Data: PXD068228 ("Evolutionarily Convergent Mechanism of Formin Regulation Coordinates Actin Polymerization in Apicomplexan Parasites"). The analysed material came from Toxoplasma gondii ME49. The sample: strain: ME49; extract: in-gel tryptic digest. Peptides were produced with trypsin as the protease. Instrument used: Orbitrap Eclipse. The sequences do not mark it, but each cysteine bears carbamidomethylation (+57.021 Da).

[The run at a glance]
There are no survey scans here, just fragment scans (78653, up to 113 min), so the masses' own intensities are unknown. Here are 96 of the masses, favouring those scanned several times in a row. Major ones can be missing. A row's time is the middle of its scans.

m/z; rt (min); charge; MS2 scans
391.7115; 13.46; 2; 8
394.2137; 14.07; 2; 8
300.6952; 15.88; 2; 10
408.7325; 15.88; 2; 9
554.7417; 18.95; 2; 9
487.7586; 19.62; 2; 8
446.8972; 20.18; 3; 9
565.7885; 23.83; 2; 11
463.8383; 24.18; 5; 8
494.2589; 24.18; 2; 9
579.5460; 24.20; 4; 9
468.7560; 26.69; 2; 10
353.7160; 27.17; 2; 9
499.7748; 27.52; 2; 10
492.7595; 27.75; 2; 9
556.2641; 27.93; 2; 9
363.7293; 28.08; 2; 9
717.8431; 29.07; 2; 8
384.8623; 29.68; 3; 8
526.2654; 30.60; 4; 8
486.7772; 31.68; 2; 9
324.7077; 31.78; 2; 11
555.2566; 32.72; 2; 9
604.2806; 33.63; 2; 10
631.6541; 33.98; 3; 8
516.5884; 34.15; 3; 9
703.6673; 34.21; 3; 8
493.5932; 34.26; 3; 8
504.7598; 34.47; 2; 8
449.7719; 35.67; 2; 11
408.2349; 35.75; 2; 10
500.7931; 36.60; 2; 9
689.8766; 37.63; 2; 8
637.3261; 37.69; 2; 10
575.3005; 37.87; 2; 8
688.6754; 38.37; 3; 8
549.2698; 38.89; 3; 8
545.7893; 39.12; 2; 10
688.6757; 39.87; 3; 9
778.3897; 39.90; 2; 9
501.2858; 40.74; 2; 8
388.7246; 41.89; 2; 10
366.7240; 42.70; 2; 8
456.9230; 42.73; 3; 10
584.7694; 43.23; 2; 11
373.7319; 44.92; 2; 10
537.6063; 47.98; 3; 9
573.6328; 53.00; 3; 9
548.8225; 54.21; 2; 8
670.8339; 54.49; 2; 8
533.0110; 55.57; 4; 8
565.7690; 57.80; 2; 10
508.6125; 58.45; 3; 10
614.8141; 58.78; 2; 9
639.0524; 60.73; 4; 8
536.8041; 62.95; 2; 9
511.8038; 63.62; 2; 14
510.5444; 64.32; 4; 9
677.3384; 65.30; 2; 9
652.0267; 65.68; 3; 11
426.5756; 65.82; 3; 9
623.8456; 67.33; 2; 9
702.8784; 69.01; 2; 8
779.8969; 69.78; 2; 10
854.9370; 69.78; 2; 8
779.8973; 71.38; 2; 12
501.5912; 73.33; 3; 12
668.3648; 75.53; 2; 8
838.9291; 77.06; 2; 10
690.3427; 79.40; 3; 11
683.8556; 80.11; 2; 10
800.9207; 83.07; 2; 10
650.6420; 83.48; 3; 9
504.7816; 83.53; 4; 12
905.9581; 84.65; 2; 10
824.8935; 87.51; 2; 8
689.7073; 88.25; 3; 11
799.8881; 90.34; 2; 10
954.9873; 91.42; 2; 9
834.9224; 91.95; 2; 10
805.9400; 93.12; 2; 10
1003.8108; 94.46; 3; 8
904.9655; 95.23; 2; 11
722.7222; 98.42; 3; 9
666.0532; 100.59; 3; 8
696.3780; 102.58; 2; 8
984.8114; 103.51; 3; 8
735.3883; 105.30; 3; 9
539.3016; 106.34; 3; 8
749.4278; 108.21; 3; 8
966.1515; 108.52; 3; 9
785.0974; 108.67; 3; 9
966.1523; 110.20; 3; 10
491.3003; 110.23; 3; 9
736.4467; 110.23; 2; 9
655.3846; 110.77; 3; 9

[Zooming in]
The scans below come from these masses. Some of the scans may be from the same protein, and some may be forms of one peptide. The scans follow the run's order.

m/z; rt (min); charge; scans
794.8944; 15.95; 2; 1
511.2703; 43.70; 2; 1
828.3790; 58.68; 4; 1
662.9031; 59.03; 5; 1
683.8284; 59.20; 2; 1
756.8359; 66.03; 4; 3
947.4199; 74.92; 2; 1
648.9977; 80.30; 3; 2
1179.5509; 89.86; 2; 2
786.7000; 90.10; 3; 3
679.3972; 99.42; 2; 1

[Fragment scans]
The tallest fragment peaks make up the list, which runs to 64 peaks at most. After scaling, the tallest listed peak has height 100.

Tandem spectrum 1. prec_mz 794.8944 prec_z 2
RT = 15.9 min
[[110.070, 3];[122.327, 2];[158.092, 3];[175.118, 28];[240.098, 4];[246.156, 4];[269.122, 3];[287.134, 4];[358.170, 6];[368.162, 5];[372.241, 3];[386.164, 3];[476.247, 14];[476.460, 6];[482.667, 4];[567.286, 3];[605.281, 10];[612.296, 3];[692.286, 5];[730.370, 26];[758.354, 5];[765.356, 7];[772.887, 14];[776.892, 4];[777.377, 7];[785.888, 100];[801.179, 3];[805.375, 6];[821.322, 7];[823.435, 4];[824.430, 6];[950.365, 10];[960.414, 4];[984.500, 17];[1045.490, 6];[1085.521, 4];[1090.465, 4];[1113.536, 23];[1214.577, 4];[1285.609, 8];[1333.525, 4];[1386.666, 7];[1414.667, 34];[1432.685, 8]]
First choice: unassigned

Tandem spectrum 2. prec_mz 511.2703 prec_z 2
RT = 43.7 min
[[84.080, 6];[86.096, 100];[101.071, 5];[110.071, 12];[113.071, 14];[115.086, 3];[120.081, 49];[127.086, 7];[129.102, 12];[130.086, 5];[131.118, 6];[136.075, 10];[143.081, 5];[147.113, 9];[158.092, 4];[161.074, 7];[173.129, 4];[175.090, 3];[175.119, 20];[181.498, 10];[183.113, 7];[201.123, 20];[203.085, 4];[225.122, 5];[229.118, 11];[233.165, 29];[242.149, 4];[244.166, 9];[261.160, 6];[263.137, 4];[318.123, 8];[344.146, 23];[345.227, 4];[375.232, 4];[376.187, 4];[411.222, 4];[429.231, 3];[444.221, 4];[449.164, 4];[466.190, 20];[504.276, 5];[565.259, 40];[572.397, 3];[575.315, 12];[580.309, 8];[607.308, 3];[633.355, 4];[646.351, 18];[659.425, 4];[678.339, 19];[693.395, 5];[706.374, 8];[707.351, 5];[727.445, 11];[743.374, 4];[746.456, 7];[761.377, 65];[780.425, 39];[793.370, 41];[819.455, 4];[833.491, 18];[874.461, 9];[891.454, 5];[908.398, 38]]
First choice: FLDAAETVR
Probability: 99%
Not ruled out: n/a
Annotation:
[[84.080, 6] [n/a];[86.096, 100] [imm L/I];[101.071, 5] [n/a];[110.071, 12] [n/a];[113.071, 14] [n/a];[115.086, 3] [n/a];[120.081, 49] [imm F];[127.086, 7] [n/a];[129.102, 12] [n/a];[130.086, 5] [n/a];[131.118, 6] [n/a];[136.075, 10] [n/a];[143.081, 5] [n/a];[147.113, 9] [n/a];[158.092, 4] [y1-17];[161.074, 7] [n/a];[173.129, 4] [n/a];[175.090, 3] [n/a];[175.119, 20] [y1];[181.498, 10] [n/a];[183.113, 7] [n/a];[201.123, 20] [n/a];[203.085, 4] [n/a];[225.122, 5] [n/a];[229.118, 11] [n/a];[233.165, 29] [a2];[242.149, 4] [n/a];[244.166, 9] [n/a];[261.160, 6] [b2];[263.137, 4] [n/a];[318.123, 8] [n/a];[344.146, 23] [n/a];[345.227, 4] [n/a];[375.232, 4] [y3];[376.187, 4] [b3];[411.222, 4] [n/a];[429.231, 3] [n/a];[444.221, 4] [n/a];[449.164, 4] [n/a];[466.190, 20] [n/a];[504.276, 5] [y4];[565.259, 40] [n/a];[572.397, 3] [n/a];[575.315, 12] [y5];[580.309, 8] [n/a];[607.308, 3] [n/a];[633.355, 4] [n/a];[646.351, 18] [y6];[659.425, 4] [n/a];[678.339, 19] [n/a];[693.395, 5] [n/a];[706.374, 8] [n/a];[707.351, 5] [n/a];[727.445, 11] [n/a];[743.374, 4] [y7-18];[746.456, 7] [n/a];[761.377, 65] [y7];[780.425, 39] [n/a];[793.370, 41] [n/a];[819.455, 4] [n/a];[833.491, 18] [n/a];[874.461, 9] [y8];[891.454, 5] [n/a];[908.398, 38] [n/a]]
Apparently also in the isolation window: IDDIVMCR (2+), giving b2 = 229.118, b3 = 344.146, y3 = 466.190, y4 = 565.259, y5 = 678.339, y6 = 793.370, y7 = 908.398

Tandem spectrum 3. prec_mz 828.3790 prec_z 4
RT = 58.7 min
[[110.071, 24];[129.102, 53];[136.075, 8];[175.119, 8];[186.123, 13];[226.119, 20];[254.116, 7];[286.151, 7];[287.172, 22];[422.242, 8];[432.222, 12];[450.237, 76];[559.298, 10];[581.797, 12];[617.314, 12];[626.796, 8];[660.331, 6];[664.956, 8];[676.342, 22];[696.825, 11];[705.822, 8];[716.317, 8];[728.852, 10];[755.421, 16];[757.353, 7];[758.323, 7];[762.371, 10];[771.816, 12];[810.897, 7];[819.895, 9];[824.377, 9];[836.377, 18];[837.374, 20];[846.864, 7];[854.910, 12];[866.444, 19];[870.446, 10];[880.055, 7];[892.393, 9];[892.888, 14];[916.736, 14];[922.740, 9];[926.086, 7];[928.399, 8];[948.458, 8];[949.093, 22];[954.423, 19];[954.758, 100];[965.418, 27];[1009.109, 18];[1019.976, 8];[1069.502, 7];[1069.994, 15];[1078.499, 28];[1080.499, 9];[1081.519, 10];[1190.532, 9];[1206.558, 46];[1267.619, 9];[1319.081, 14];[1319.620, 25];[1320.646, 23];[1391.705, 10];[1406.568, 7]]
First choice: TGKYPQGGSCHTCGSIYHLQIECPEFQR
Probability: 90%
Not ruled out: n/a
Annotation:
[[110.071, 24] [imm H];[129.102, 53] [n/a];[136.075, 8] [imm Y];[175.119, 8] [y1];[186.123, 13] [n/a];[226.119, 20] [n/a];[254.116, 7] [n/a];[286.151, 7] [y2-17];[287.172, 22] [b3];[422.242, 8] [a4];[432.222, 12] [b4-18];[450.237, 76] [b4];[559.298, 10] [n/a];[581.797, 12] [n/a];[617.314, 12] [n/a];[626.796, 8] [n/a];[660.331, 6] [y10(2+)];[664.956, 8] [n/a];[676.342, 22] [y5];[696.825, 11] [n/a];[705.822, 8] [n/a];[716.317, 8] [n/a];[728.852, 10] [y11(2+)];[755.421, 16] [n/a];[757.353, 7] [n/a];[758.323, 7] [n/a];[762.371, 10] [n/a];[771.816, 12] [n/a];[810.897, 7] [n/a];[819.895, 9] [n/a];[824.377, 9] [n/a];[836.377, 18] [y6];[837.374, 20] [b16-18(2+)];[846.864, 7] [n/a];[854.910, 12] [n/a];[866.444, 19] [n/a];[870.446, 10] [n/a];[880.055, 7] [n/a];[892.393, 9] [n/a];[892.888, 14] [n/a];[916.736, 14] [n/a];[922.740, 9] [n/a];[926.086, 7] [n/a];[928.399, 8] [n/a];[948.458, 8] [n/a];[949.093, 22] [n/a];[954.423, 19] [b25(3+)];[954.758, 100] [n/a];[965.418, 27] [y7];[1009.109, 18] [n/a];[1019.976, 8] [n/a];[1069.502, 7] [y17(2+)];[1069.994, 15] [n/a];[1078.499, 28] [y8];[1080.499, 9] [n/a];[1081.519, 10] [n/a];[1190.532, 9] [n/a];[1206.558, 46] [y9];[1267.619, 9] [n/a];[1319.081, 14] [n/a];[1319.620, 25] [n/a];[1320.646, 23] [n/a];[1391.705, 10] [n/a];[1406.568, 7] [n/a]]

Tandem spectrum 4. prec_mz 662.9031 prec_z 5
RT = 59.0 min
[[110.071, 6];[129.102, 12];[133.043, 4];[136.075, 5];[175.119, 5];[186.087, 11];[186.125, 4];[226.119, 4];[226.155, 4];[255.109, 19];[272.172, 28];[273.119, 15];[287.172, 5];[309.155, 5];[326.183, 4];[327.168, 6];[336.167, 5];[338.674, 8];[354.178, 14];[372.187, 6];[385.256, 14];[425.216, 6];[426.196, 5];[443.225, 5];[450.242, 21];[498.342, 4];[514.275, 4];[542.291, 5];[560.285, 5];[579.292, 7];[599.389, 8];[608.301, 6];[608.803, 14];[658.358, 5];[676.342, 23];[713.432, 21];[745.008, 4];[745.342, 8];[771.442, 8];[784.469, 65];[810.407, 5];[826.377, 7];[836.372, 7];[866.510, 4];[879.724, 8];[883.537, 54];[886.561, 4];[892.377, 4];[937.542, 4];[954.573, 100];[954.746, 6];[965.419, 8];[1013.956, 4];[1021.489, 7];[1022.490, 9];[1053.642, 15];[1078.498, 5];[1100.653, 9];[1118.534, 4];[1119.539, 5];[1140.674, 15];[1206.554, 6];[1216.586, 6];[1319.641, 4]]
Same neutral mass as scan 3, at another charge and at about the same time. Shared peaks include scan 3's b3, b4, y1, y5, y6, y7, y8 and y9.
First choice: TGKYPQGGSCHTCGSIYHLQIECPEFQR
Probability: 90%
Not ruled out: n/a
Annotation:
[[110.071, 6] [imm H];[129.102, 12] [n/a];[133.043, 4] [imm C(cam)];[136.075, 5] [imm Y];[175.119, 5] [y1];[186.087, 11] [n/a];[186.125, 4] [n/a];[226.119, 4] [n/a];[226.155, 4] [n/a];[255.109, 19] [n/a];[272.172, 28] [n/a];[273.119, 15] [n/a];[287.172, 5] [b3];[309.155, 5] [n/a];[326.183, 4] [n/a];[327.168, 6] [n/a];[336.167, 5] [n/a];[338.674, 8] [y5(2+)];[354.178, 14] [n/a];[372.187, 6] [n/a];[385.256, 14] [n/a];[425.216, 6] [n/a];[426.196, 5] [n/a];[443.225, 5] [n/a];[450.242, 21] [b4];[498.342, 4] [n/a];[514.275, 4] [n/a];[542.291, 5] [n/a];[560.285, 5] [n/a];[579.292, 7] [y4];[599.389, 8] [n/a];[608.301, 6] [n/a];[608.803, 14] [n/a];[658.358, 5] [n/a];[676.342, 23] [y5];[713.432, 21] [n/a];[745.008, 4] [b20(3+)];[745.342, 8] [b20(3+) M+1];[771.442, 8] [n/a];[784.469, 65] [n/a];[810.407, 5] [n/a];[826.377, 7] [n/a];[836.372, 7] [y6];[866.510, 4] [n/a];[879.724, 8] [n/a];[883.537, 54] [n/a];[886.561, 4] [n/a];[892.377, 4] [n/a];[937.542, 4] [n/a];[954.573, 100] [n/a];[954.746, 6] [n/a];[965.419, 8] [y7];[1013.956, 4] [n/a];[1021.489, 7] [n/a];[1022.490, 9] [n/a];[1053.642, 15] [n/a];[1078.498, 5] [y8];[1100.653, 9] [n/a];[1118.534, 4] [n/a];[1119.539, 5] [n/a];[1140.674, 15] [n/a];[1206.554, 6] [y9];[1216.586, 6] [n/a];[1319.641, 4] [y10]]
Apparently also in the isolation window: ANSVAVANTIIPR (2+), giving b2 = 186.087, y2 = 272.172, b3 = 273.119, b4 = 372.187, y3 = 385.256, b5 = 443.225, y4 = 498.342, b6 = 542.291, y5 = 599.389, y6 = 713.432, y7 = 784.469, y8 = 883.537, y9 = 954.573, y10 = 1053.642, y11 = 1140.674

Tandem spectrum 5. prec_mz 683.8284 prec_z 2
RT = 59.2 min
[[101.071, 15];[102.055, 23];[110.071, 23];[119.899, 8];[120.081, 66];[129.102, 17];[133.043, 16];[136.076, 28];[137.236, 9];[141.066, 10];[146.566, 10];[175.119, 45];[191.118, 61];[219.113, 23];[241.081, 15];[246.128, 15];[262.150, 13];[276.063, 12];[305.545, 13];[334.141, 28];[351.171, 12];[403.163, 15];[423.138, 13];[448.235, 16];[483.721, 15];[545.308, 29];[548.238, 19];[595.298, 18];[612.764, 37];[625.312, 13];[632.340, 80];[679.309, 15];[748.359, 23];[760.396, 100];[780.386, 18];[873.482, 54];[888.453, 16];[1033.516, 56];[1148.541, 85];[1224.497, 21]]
First choice: AFDCLQSLQER
Probability: 99%
Not ruled out: n/a
Annotation:
[[101.071, 15] [imm Q];[102.055, 23] [imm E];[110.071, 23] [n/a];[119.899, 8] [n/a];[120.081, 66] [imm F];[129.102, 17] [n/a];[133.043, 16] [imm C(cam)];[136.076, 28] [n/a];[137.236, 9] [n/a];[141.066, 10] [n/a];[146.566, 10] [n/a];[175.119, 45] [y1];[191.118, 61] [a2];[219.113, 23] [b2];[241.081, 15] [n/a];[246.128, 15] [n/a];[262.150, 13] [n/a];[276.063, 12] [DC internal];[305.545, 13] [n/a];[334.141, 28] [b3];[351.171, 12] [n/a];[403.163, 15] [n/a];[423.138, 13] [FDC internal];[448.235, 16] [n/a];[483.721, 15] [n/a];[545.308, 29] [y4];[548.238, 19] [n/a];[595.298, 18] [n/a];[612.764, 37] [n/a];[625.312, 13] [n/a];[632.340, 80] [y5];[679.309, 15] [n/a];[748.359, 23] [n/a];[760.396, 100] [y6];[780.386, 18] [n/a];[873.482, 54] [y7];[888.453, 16] [n/a];[1033.516, 56] [y8];[1148.541, 85] [y9];[1224.497, 21] [n/a]]

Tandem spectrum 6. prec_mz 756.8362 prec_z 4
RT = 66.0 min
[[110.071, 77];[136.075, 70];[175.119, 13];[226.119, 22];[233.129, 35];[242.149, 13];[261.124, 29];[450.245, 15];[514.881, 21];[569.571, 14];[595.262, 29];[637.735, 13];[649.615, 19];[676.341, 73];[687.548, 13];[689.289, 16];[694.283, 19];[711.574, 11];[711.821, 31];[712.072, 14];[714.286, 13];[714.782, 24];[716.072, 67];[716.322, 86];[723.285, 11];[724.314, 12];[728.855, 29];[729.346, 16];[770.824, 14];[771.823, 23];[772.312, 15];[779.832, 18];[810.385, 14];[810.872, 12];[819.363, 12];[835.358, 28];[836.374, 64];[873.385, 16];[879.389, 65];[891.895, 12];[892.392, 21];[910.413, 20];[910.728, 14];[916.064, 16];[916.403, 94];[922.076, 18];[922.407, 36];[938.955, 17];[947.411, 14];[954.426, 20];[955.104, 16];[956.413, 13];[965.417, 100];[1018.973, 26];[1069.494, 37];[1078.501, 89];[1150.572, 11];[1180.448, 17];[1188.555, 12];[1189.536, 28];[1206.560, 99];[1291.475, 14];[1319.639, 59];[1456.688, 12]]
Relative to scan 4, the neutral mass is about 286.16 Da lighter. The peaks in common include that scan's y1, y5, y6, y7, y8, y9 and y10. Shifted by that mass, divided by the ion's charge: that scan's b20(3+) to 649.615 (b17(3+) here).
First choice: YPQGGSCHTCGSIYHLQIECPEFQR
Probability: 99%
Not ruled out: n/a
Annotation:
[[110.071, 77] [imm H];[136.075, 70] [imm Y];[175.119, 13] [y1];[226.119, 22] [PQ internal];[233.129, 35] [a2];[242.149, 13] [LQ internal];[261.124, 29] [b2];[450.245, 15] [y3];[514.881, 21] [n/a];[569.571, 14] [n/a];[595.262, 29] [n/a];[637.735, 13] [b12-18(2+)];[649.615, 19] [b17(3+)];[676.341, 73] [y5];[687.548, 13] [n/a];[689.289, 16] [n/a];[694.283, 19] [b13-18(2+)];[711.574, 11] [n/a];[711.821, 31] [n/a];[712.072, 14] [n/a];[714.286, 13] [n/a];[714.782, 24] [n/a];[716.072, 67] [y24(4+)];[716.322, 86] [y24(4+) M+1];[723.285, 11] [n/a];[724.314, 12] [n/a];[728.855, 29] [y11(2+)];[729.346, 16] [n/a];[770.824, 14] [n/a];[771.823, 23] [n/a];[772.312, 15] [n/a];[779.832, 18] [n/a];[810.385, 14] [y12(2+)];[810.872, 12] [n/a];[819.363, 12] [n/a];[835.358, 28] [n/a];[836.374, 64] [y6];[873.385, 16] [n/a];[879.389, 65] [y22(3+)];[891.895, 12] [n/a];[892.392, 21] [n/a];[910.413, 20] [n/a];[910.728, 14] [n/a];[916.064, 16] [n/a];[916.403, 94] [n/a];[922.076, 18] [y23(3+)];[922.407, 36] [y23(3+) M+1];[938.955, 17] [y15(2+)];[947.411, 14] [y7-18];[954.426, 20] [y24(3+)];[955.104, 16] [n/a];[956.413, 13] [n/a];[965.417, 100] [y7];[1018.973, 26] [y16(2+)];[1069.494, 37] [y17(2+)];[1078.501, 89] [y8];[1150.572, 11] [n/a];[1180.448, 17] [n/a];[1188.555, 12] [y9-18];[1189.536, 28] [y9-17];[1206.560, 99] [y9];[1291.475, 14] [n/a];[1319.639, 59] [y10];[1456.688, 12] [n/a]]

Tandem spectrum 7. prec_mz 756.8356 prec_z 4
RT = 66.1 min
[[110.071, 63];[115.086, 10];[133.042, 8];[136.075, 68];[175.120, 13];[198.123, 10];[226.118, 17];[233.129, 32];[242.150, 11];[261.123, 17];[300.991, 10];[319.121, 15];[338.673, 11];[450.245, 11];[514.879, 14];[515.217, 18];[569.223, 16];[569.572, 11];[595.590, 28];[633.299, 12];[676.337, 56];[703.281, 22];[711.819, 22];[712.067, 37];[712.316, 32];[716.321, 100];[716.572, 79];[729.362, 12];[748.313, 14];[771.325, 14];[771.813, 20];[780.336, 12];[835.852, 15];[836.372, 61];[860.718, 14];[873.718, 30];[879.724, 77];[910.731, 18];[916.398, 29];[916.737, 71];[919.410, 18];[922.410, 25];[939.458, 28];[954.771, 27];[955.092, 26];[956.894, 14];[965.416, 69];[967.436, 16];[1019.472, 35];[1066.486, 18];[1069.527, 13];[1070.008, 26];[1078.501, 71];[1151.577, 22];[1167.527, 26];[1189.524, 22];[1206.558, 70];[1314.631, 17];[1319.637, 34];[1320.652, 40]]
Same precursor as scan 6 and at about the same time. Shared peaks include that scan's y1, y3, y5, y6, y7, y8, y9 and y10.
First choice: YPQGGSCHTCGSIYHLQIECPEFQR
Probability: 90%
Not ruled out: n/a
Annotation:
[[110.071, 63] [imm H];[115.086, 10] [n/a];[133.042, 8] [imm C(cam)];[136.075, 68] [imm Y];[175.120, 13] [y1];[198.123, 10] [n/a];[226.118, 17] [n/a];[233.129, 32] [a2];[242.150, 11] [n/a];[261.123, 17] [b2];[300.991, 10] [n/a];[319.121, 15] [n/a];[338.673, 11] [y5(2+)];[450.245, 11] [y3];[514.879, 14] [n/a];[515.217, 18] [n/a];[569.223, 16] [b15(3+)];[569.572, 11] [n/a];[595.590, 28] [n/a];[633.299, 12] [n/a];[676.337, 56] [y5];[703.281, 22] [b13(2+)];[711.819, 22] [n/a];[712.067, 37] [n/a];[712.316, 32] [n/a];[716.321, 100] [n/a];[716.572, 79] [n/a];[729.362, 12] [n/a];[748.313, 14] [n/a];[771.325, 14] [n/a];[771.813, 20] [n/a];[780.336, 12] [n/a];[835.852, 15] [n/a];[836.372, 61] [y6];[860.718, 14] [n/a];[873.718, 30] [n/a];[879.724, 77] [n/a];[910.731, 18] [n/a];[916.398, 29] [n/a];[916.737, 71] [n/a];[919.410, 18] [n/a];[922.410, 25] [n/a];[939.458, 28] [n/a];[954.771, 27] [n/a];[955.092, 26] [n/a];[956.894, 14] [n/a];[965.416, 69] [y7];[967.436, 16] [n/a];[1019.472, 35] [n/a];[1066.486, 18] [n/a];[1069.527, 13] [n/a];[1070.008, 26] [n/a];[1078.501, 71] [y8];[1151.577, 22] [n/a];[1167.527, 26] [n/a];[1189.524, 22] [y9-17];[1206.558, 70] [y9];[1314.631, 17] [n/a];[1319.637, 34] [y10];[1320.652, 40] [n/a]]

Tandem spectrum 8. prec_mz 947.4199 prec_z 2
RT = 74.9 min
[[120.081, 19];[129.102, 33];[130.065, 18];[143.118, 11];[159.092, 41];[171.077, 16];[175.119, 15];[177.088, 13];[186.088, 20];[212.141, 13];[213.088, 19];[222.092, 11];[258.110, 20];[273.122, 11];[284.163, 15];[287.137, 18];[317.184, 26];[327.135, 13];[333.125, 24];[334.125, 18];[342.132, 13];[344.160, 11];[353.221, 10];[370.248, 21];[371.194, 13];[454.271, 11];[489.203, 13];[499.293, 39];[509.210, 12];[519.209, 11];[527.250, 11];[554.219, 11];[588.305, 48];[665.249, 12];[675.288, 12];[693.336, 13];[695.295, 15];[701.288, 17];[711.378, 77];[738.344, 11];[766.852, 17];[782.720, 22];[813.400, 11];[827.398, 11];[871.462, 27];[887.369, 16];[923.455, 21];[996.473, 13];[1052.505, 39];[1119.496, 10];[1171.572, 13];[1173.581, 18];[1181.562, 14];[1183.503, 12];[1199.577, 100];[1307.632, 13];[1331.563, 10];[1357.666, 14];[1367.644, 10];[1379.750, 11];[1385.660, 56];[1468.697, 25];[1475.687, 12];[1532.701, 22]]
First choice: KIQEPDPDEFWM[Oxidation]GQSA
Probability: 99%
Not ruled out: n/a
Annotation:
[[120.081, 19] [imm F];[129.102, 33] [n/a];[130.065, 18] [n/a];[143.118, 11] [n/a];[159.092, 41] [imm W];[171.077, 16] [n/a];[175.119, 15] [n/a];[177.088, 13] [y2];[186.088, 20] [GQ internal];[212.141, 13] [n/a];[213.088, 19] [PD internal];[222.092, 11] [n/a];[258.110, 20] [QE internal];[273.122, 11] [GQS internal];[284.163, 15] [n/a];[287.137, 18] [y3-18];[317.184, 26] [n/a];[327.135, 13] [n/a];[333.125, 24] [M[Oxidation]GQ internal];[334.125, 18] [WM[Oxidation] internal];[342.132, 13] [EPD internal];[344.160, 11] [y4-18];[353.221, 10] [b3-17];[370.248, 21] [b3];[371.194, 13] [n/a];[454.271, 11] [n/a];[489.203, 13] [PDEF internal];[499.293, 39] [b4];[509.210, 12] [y5];[519.209, 11] [WM[Oxidation]GQ internal];[527.250, 11] [n/a];[554.219, 11] [PDPDE internal];[588.305, 48] [n/a];[665.249, 12] [n/a];[675.288, 12] [PDEFW internal];[693.336, 13] [b11(2+)];[695.295, 15] [y6];[701.288, 17] [PDPDEF internal];[711.378, 77] [b6];[738.344, 11] [n/a];[766.852, 17] [b12(2+)];[782.720, 22] [n/a];[813.400, 11] [n/a];[827.398, 11] [n/a];[871.462, 27] [n/a];[887.369, 16] [n/a];[923.455, 21] [b8];[996.473, 13] [n/a];[1052.505, 39] [b9];[1119.496, 10] [y10-64];[1171.572, 13] [n/a];[1173.581, 18] [n/a];[1181.562, 14] [b10-18];[1183.503, 12] [y10];[1199.577, 100] [b10];[1307.632, 13] [n/a];[1331.563, 10] [n/a];[1357.666, 14] [a11];[1367.644, 10] [b11-18];[1379.750, 11] [n/a];[1385.660, 56] [b11];[1468.697, 25] [b12-64];[1475.687, 12] [n/a];[1532.701, 22] [b12]]

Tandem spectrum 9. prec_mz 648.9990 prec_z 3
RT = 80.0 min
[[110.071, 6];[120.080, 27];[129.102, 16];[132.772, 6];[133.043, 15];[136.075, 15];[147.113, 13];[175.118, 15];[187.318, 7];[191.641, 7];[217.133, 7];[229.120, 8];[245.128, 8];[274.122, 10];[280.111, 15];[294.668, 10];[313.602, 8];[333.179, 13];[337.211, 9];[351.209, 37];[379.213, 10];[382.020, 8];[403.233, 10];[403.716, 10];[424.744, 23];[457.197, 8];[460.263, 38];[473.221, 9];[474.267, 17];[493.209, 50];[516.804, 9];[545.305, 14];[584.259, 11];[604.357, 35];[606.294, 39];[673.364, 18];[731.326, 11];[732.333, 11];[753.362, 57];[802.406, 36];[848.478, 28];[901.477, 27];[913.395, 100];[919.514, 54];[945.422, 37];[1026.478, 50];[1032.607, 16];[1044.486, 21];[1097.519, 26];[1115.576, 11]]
First choice: KPHGALPFALCFICGEK
Probability: 99%
Not ruled out: n/a
Annotation:
[[110.071, 6] [imm H];[120.080, 27] [imm F];[129.102, 16] [y1-18];[132.772, 6] [n/a];[133.043, 15] [imm C(cam)];[136.075, 15] [n/a];[147.113, 13] [y1];[175.118, 15] [n/a];[187.318, 7] [n/a];[191.641, 7] [n/a];[217.133, 7] [PF-28 internal];[229.120, 8] [n/a];[245.128, 8] [PF internal];[274.122, 10] [LC internal];[280.111, 15] [n/a];[294.668, 10] [n/a];[313.602, 8] [n/a];[333.179, 13] [y3];[337.211, 9] [n/a];[351.209, 37] [b7(2+)];[379.213, 10] [n/a];[382.020, 8] [n/a];[403.233, 10] [n/a];[403.716, 10] [n/a];[424.744, 23] [b8(2+)];[457.197, 8] [y7(2+)];[460.263, 38] [b9(2+)];[473.221, 9] [n/a];[474.267, 17] [n/a];[493.209, 50] [y4];[516.804, 9] [b10(2+)];[545.305, 14] [n/a];[584.259, 11] [n/a];[604.357, 35] [b6];[606.294, 39] [y5];[673.364, 18] [n/a];[731.326, 11] [n/a];[732.333, 11] [n/a];[753.362, 57] [y6];[802.406, 36] [n/a];[848.478, 28] [b8];[901.477, 27] [n/a];[913.395, 100] [y7];[919.514, 54] [b9];[945.422, 37] [n/a];[1026.478, 50] [y8];[1032.607, 16] [b10];[1044.486, 21] [n/a];[1097.519, 26] [y9];[1115.576, 11] [n/a]]

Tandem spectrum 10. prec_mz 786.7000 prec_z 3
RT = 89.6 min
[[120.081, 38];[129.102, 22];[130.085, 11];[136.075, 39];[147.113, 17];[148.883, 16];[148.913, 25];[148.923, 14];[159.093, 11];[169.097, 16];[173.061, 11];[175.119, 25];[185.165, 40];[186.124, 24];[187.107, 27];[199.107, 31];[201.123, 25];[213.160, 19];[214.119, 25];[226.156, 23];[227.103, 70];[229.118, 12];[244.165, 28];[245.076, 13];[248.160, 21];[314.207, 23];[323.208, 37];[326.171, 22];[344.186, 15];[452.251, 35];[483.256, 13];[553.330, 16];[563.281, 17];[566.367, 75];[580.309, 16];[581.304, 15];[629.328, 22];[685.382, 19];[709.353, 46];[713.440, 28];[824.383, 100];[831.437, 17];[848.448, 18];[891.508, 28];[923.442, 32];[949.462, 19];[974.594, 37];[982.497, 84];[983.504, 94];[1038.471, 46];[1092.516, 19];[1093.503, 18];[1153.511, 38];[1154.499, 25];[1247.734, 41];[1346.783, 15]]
First choice: LVTLEEYEDLDDVDEQGFTK
Probability: 99%
Not ruled out: n/a
Annotation:
[[120.081, 38] [imm F];[129.102, 22] [y1-18];[130.085, 11] [y1-17];[136.075, 39] [imm Y];[147.113, 17] [y1];[148.883, 16] [n/a];[148.913, 25] [n/a];[148.923, 14] [n/a];[159.093, 11] [n/a];[169.097, 16] [n/a];[173.061, 11] [n/a];[175.119, 25] [n/a];[185.165, 40] [a2];[186.124, 24] [n/a];[187.107, 27] [n/a];[199.107, 31] [n/a];[201.123, 25] [n/a];[213.160, 19] [b2];[214.119, 25] [n/a];[226.156, 23] [n/a];[227.103, 70] [n/a];[229.118, 12] [n/a];[244.165, 28] [n/a];[245.076, 13] [n/a];[248.160, 21] [y2];[314.207, 23] [b3];[323.208, 37] [n/a];[326.171, 22] [n/a];[344.186, 15] [n/a];[452.251, 35] [y4];[483.256, 13] [n/a];[553.330, 16] [n/a];[563.281, 17] [y5-17];[566.367, 75] [n/a];[580.309, 16] [y5];[581.304, 15] [n/a];[629.328, 22] [n/a];[685.382, 19] [b6];[709.353, 46] [y6];[713.440, 28] [n/a];[824.383, 100] [y7];[831.437, 17] [n/a];[848.448, 18] [b7];[891.508, 28] [n/a];[923.442, 32] [y8];[949.462, 19] [n/a];[974.594, 37] [n/a];[982.497, 84] [n/a];[983.504, 94] [n/a];[1038.471, 46] [y9];[1092.516, 19] [b9];[1093.503, 18] [n/a];[1153.511, 38] [y10];[1154.499, 25] [n/a];[1247.734, 41] [n/a];[1346.783, 15] [n/a]]

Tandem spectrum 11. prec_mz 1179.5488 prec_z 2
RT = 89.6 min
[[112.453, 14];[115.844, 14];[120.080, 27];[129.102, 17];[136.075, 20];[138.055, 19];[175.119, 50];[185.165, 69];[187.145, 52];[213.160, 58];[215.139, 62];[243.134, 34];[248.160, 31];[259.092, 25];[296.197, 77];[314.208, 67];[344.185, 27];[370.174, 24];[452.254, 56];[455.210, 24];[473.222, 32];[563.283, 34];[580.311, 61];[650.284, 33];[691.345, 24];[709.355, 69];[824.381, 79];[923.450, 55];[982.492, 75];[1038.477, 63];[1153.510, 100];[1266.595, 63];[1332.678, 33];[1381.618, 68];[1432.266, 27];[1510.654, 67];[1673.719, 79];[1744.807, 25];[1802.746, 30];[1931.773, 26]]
Same neutral mass as scan 10, at another charge and at about the same time. Shared peaks include that scan's y2, y4, y5, y6, y7, y8, y9 and y10.
First choice: LVTLEEYEDLDDVDEQGFTK
Probability: 99%
Not ruled out: n/a
Annotation:
[[112.453, 14] [n/a];[115.844, 14] [n/a];[120.080, 27] [imm F];[129.102, 17] [y1-18];[136.075, 20] [imm Y];[138.055, 19] [n/a];[175.119, 50] [n/a];[185.165, 69] [a2];[187.145, 52] [TL-28 internal];[213.160, 58] [b2];[215.139, 62] [TL internal];[243.134, 34] [LE internal];[248.160, 31] [y2];[259.092, 25] [EE internal];[296.197, 77] [b3-18];[314.208, 67] [b3];[344.185, 27] [TLE internal];[370.174, 24] [n/a];[452.254, 56] [y4];[455.210, 24] [n/a];[473.222, 32] [TLEE internal];[563.283, 34] [y5-17];[580.311, 61] [y5];[650.284, 33] [n/a];[691.345, 24] [y6-18];[709.355, 69] [y6];[824.381, 79] [y7];[923.450, 55] [y8];[982.492, 75] [n/a];[1038.477, 63] [y9];[1153.510, 100] [y10];[1266.595, 63] [y11];[1332.678, 33] [n/a];[1381.618, 68] [y12];[1432.266, 27] [n/a];[1510.654, 67] [y13];[1673.719, 79] [y14];[1744.807, 25] [n/a];[1802.746, 30] [y15];[1931.773, 26] [n/a]]

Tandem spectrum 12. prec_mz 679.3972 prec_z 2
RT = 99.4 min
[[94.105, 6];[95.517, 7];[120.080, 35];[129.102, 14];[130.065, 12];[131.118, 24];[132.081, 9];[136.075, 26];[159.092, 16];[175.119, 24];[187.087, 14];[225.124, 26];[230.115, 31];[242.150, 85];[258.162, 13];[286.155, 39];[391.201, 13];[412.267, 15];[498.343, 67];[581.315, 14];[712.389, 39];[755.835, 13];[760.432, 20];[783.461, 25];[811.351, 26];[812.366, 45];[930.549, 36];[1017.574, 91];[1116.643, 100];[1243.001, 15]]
First choice: LQVSGLFDPLLR
Probability: 99%
Not ruled out: n/a
Annotation:
[[94.105, 6] [n/a];[95.517, 7] [n/a];[120.080, 35] [imm F];[129.102, 14] [n/a];[130.065, 12] [n/a];[131.118, 24] [n/a];[132.081, 9] [n/a];[136.075, 26] [n/a];[159.092, 16] [n/a];[175.119, 24] [y1];[187.087, 14] [n/a];[225.124, 26] [b2-17];[230.115, 31] [n/a];[242.150, 85] [b2];[258.162, 13] [n/a];[286.155, 39] [n/a];[391.201, 13] [n/a];[412.267, 15] [n/a];[498.343, 67] [y4];[581.315, 14] [n/a];[712.389, 39] [n/a];[755.835, 13] [n/a];[760.432, 20] [y6];[783.461, 25] [n/a];[811.351, 26] [n/a];[812.366, 45] [n/a];[930.549, 36] [y8];[1017.574, 91] [y9];[1116.643, 100] [y10];[1243.001, 15] [n/a]]

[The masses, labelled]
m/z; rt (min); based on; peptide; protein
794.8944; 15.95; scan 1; not assigned; -
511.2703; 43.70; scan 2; FLDAAETVR; Vps51/Vps67 protein (A0A7J6KE19)
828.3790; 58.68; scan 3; TGKYPQGGSCHTCGSIYHLQIECPEFQR; Zinc knuckle domain-containing protein (A0A125YVH5)
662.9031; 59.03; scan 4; TGKYPQGGSCHTCGSIYHLQIECPEFQR; Zinc knuckle domain-containing protein (A0A125YVH5)
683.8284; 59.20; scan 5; AFDCLQSLQER; Vps51/Vps67 protein (A0A7J6KE19)
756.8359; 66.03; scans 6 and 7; YPQGGSCHTCGSIYHLQIECPEFQR; Zinc knuckle domain-containing protein (A0A125YVH5)
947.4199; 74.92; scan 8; KIQEPDPDEFWM[Oxidation]GQSA; Zinc knuckle domain-containing protein (A0A125YVH5)
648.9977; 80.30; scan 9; KPHGALPFALCFICGEK; Zinc knuckle domain-containing protein (A0A125YVH5)
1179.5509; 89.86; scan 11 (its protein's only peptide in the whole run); LVTLEEYEDLDDVDEQGFTK; Uncharacterized protein (A0A125YXS1) (rests on one peptide)
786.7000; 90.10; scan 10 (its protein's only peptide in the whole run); LVTLEEYEDLDDVDEQGFTK; Uncharacterized protein (A0A125YXS1) (rests on one peptide)
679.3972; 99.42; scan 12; LQVSGLFDPLLR; Vps51/Vps67 protein (A0A7J6KE19)

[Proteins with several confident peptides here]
- Scans 2, 5 and 12: 3 peptides of Vps51/Vps67 protein (TGRH88_017200, A0A7J6KE19). These scans cover residues 178-186, 937-947 and 972-983 of its 1196 residues.
- Scans 3, 4, 6, 7, 8 and 9: 4 peptides of Zinc knuckle domain-containing protein (TGME49_218358, A0A125YVH5). These scans cover residues 324-340, 352-379 and 427-442 of its 442 residues.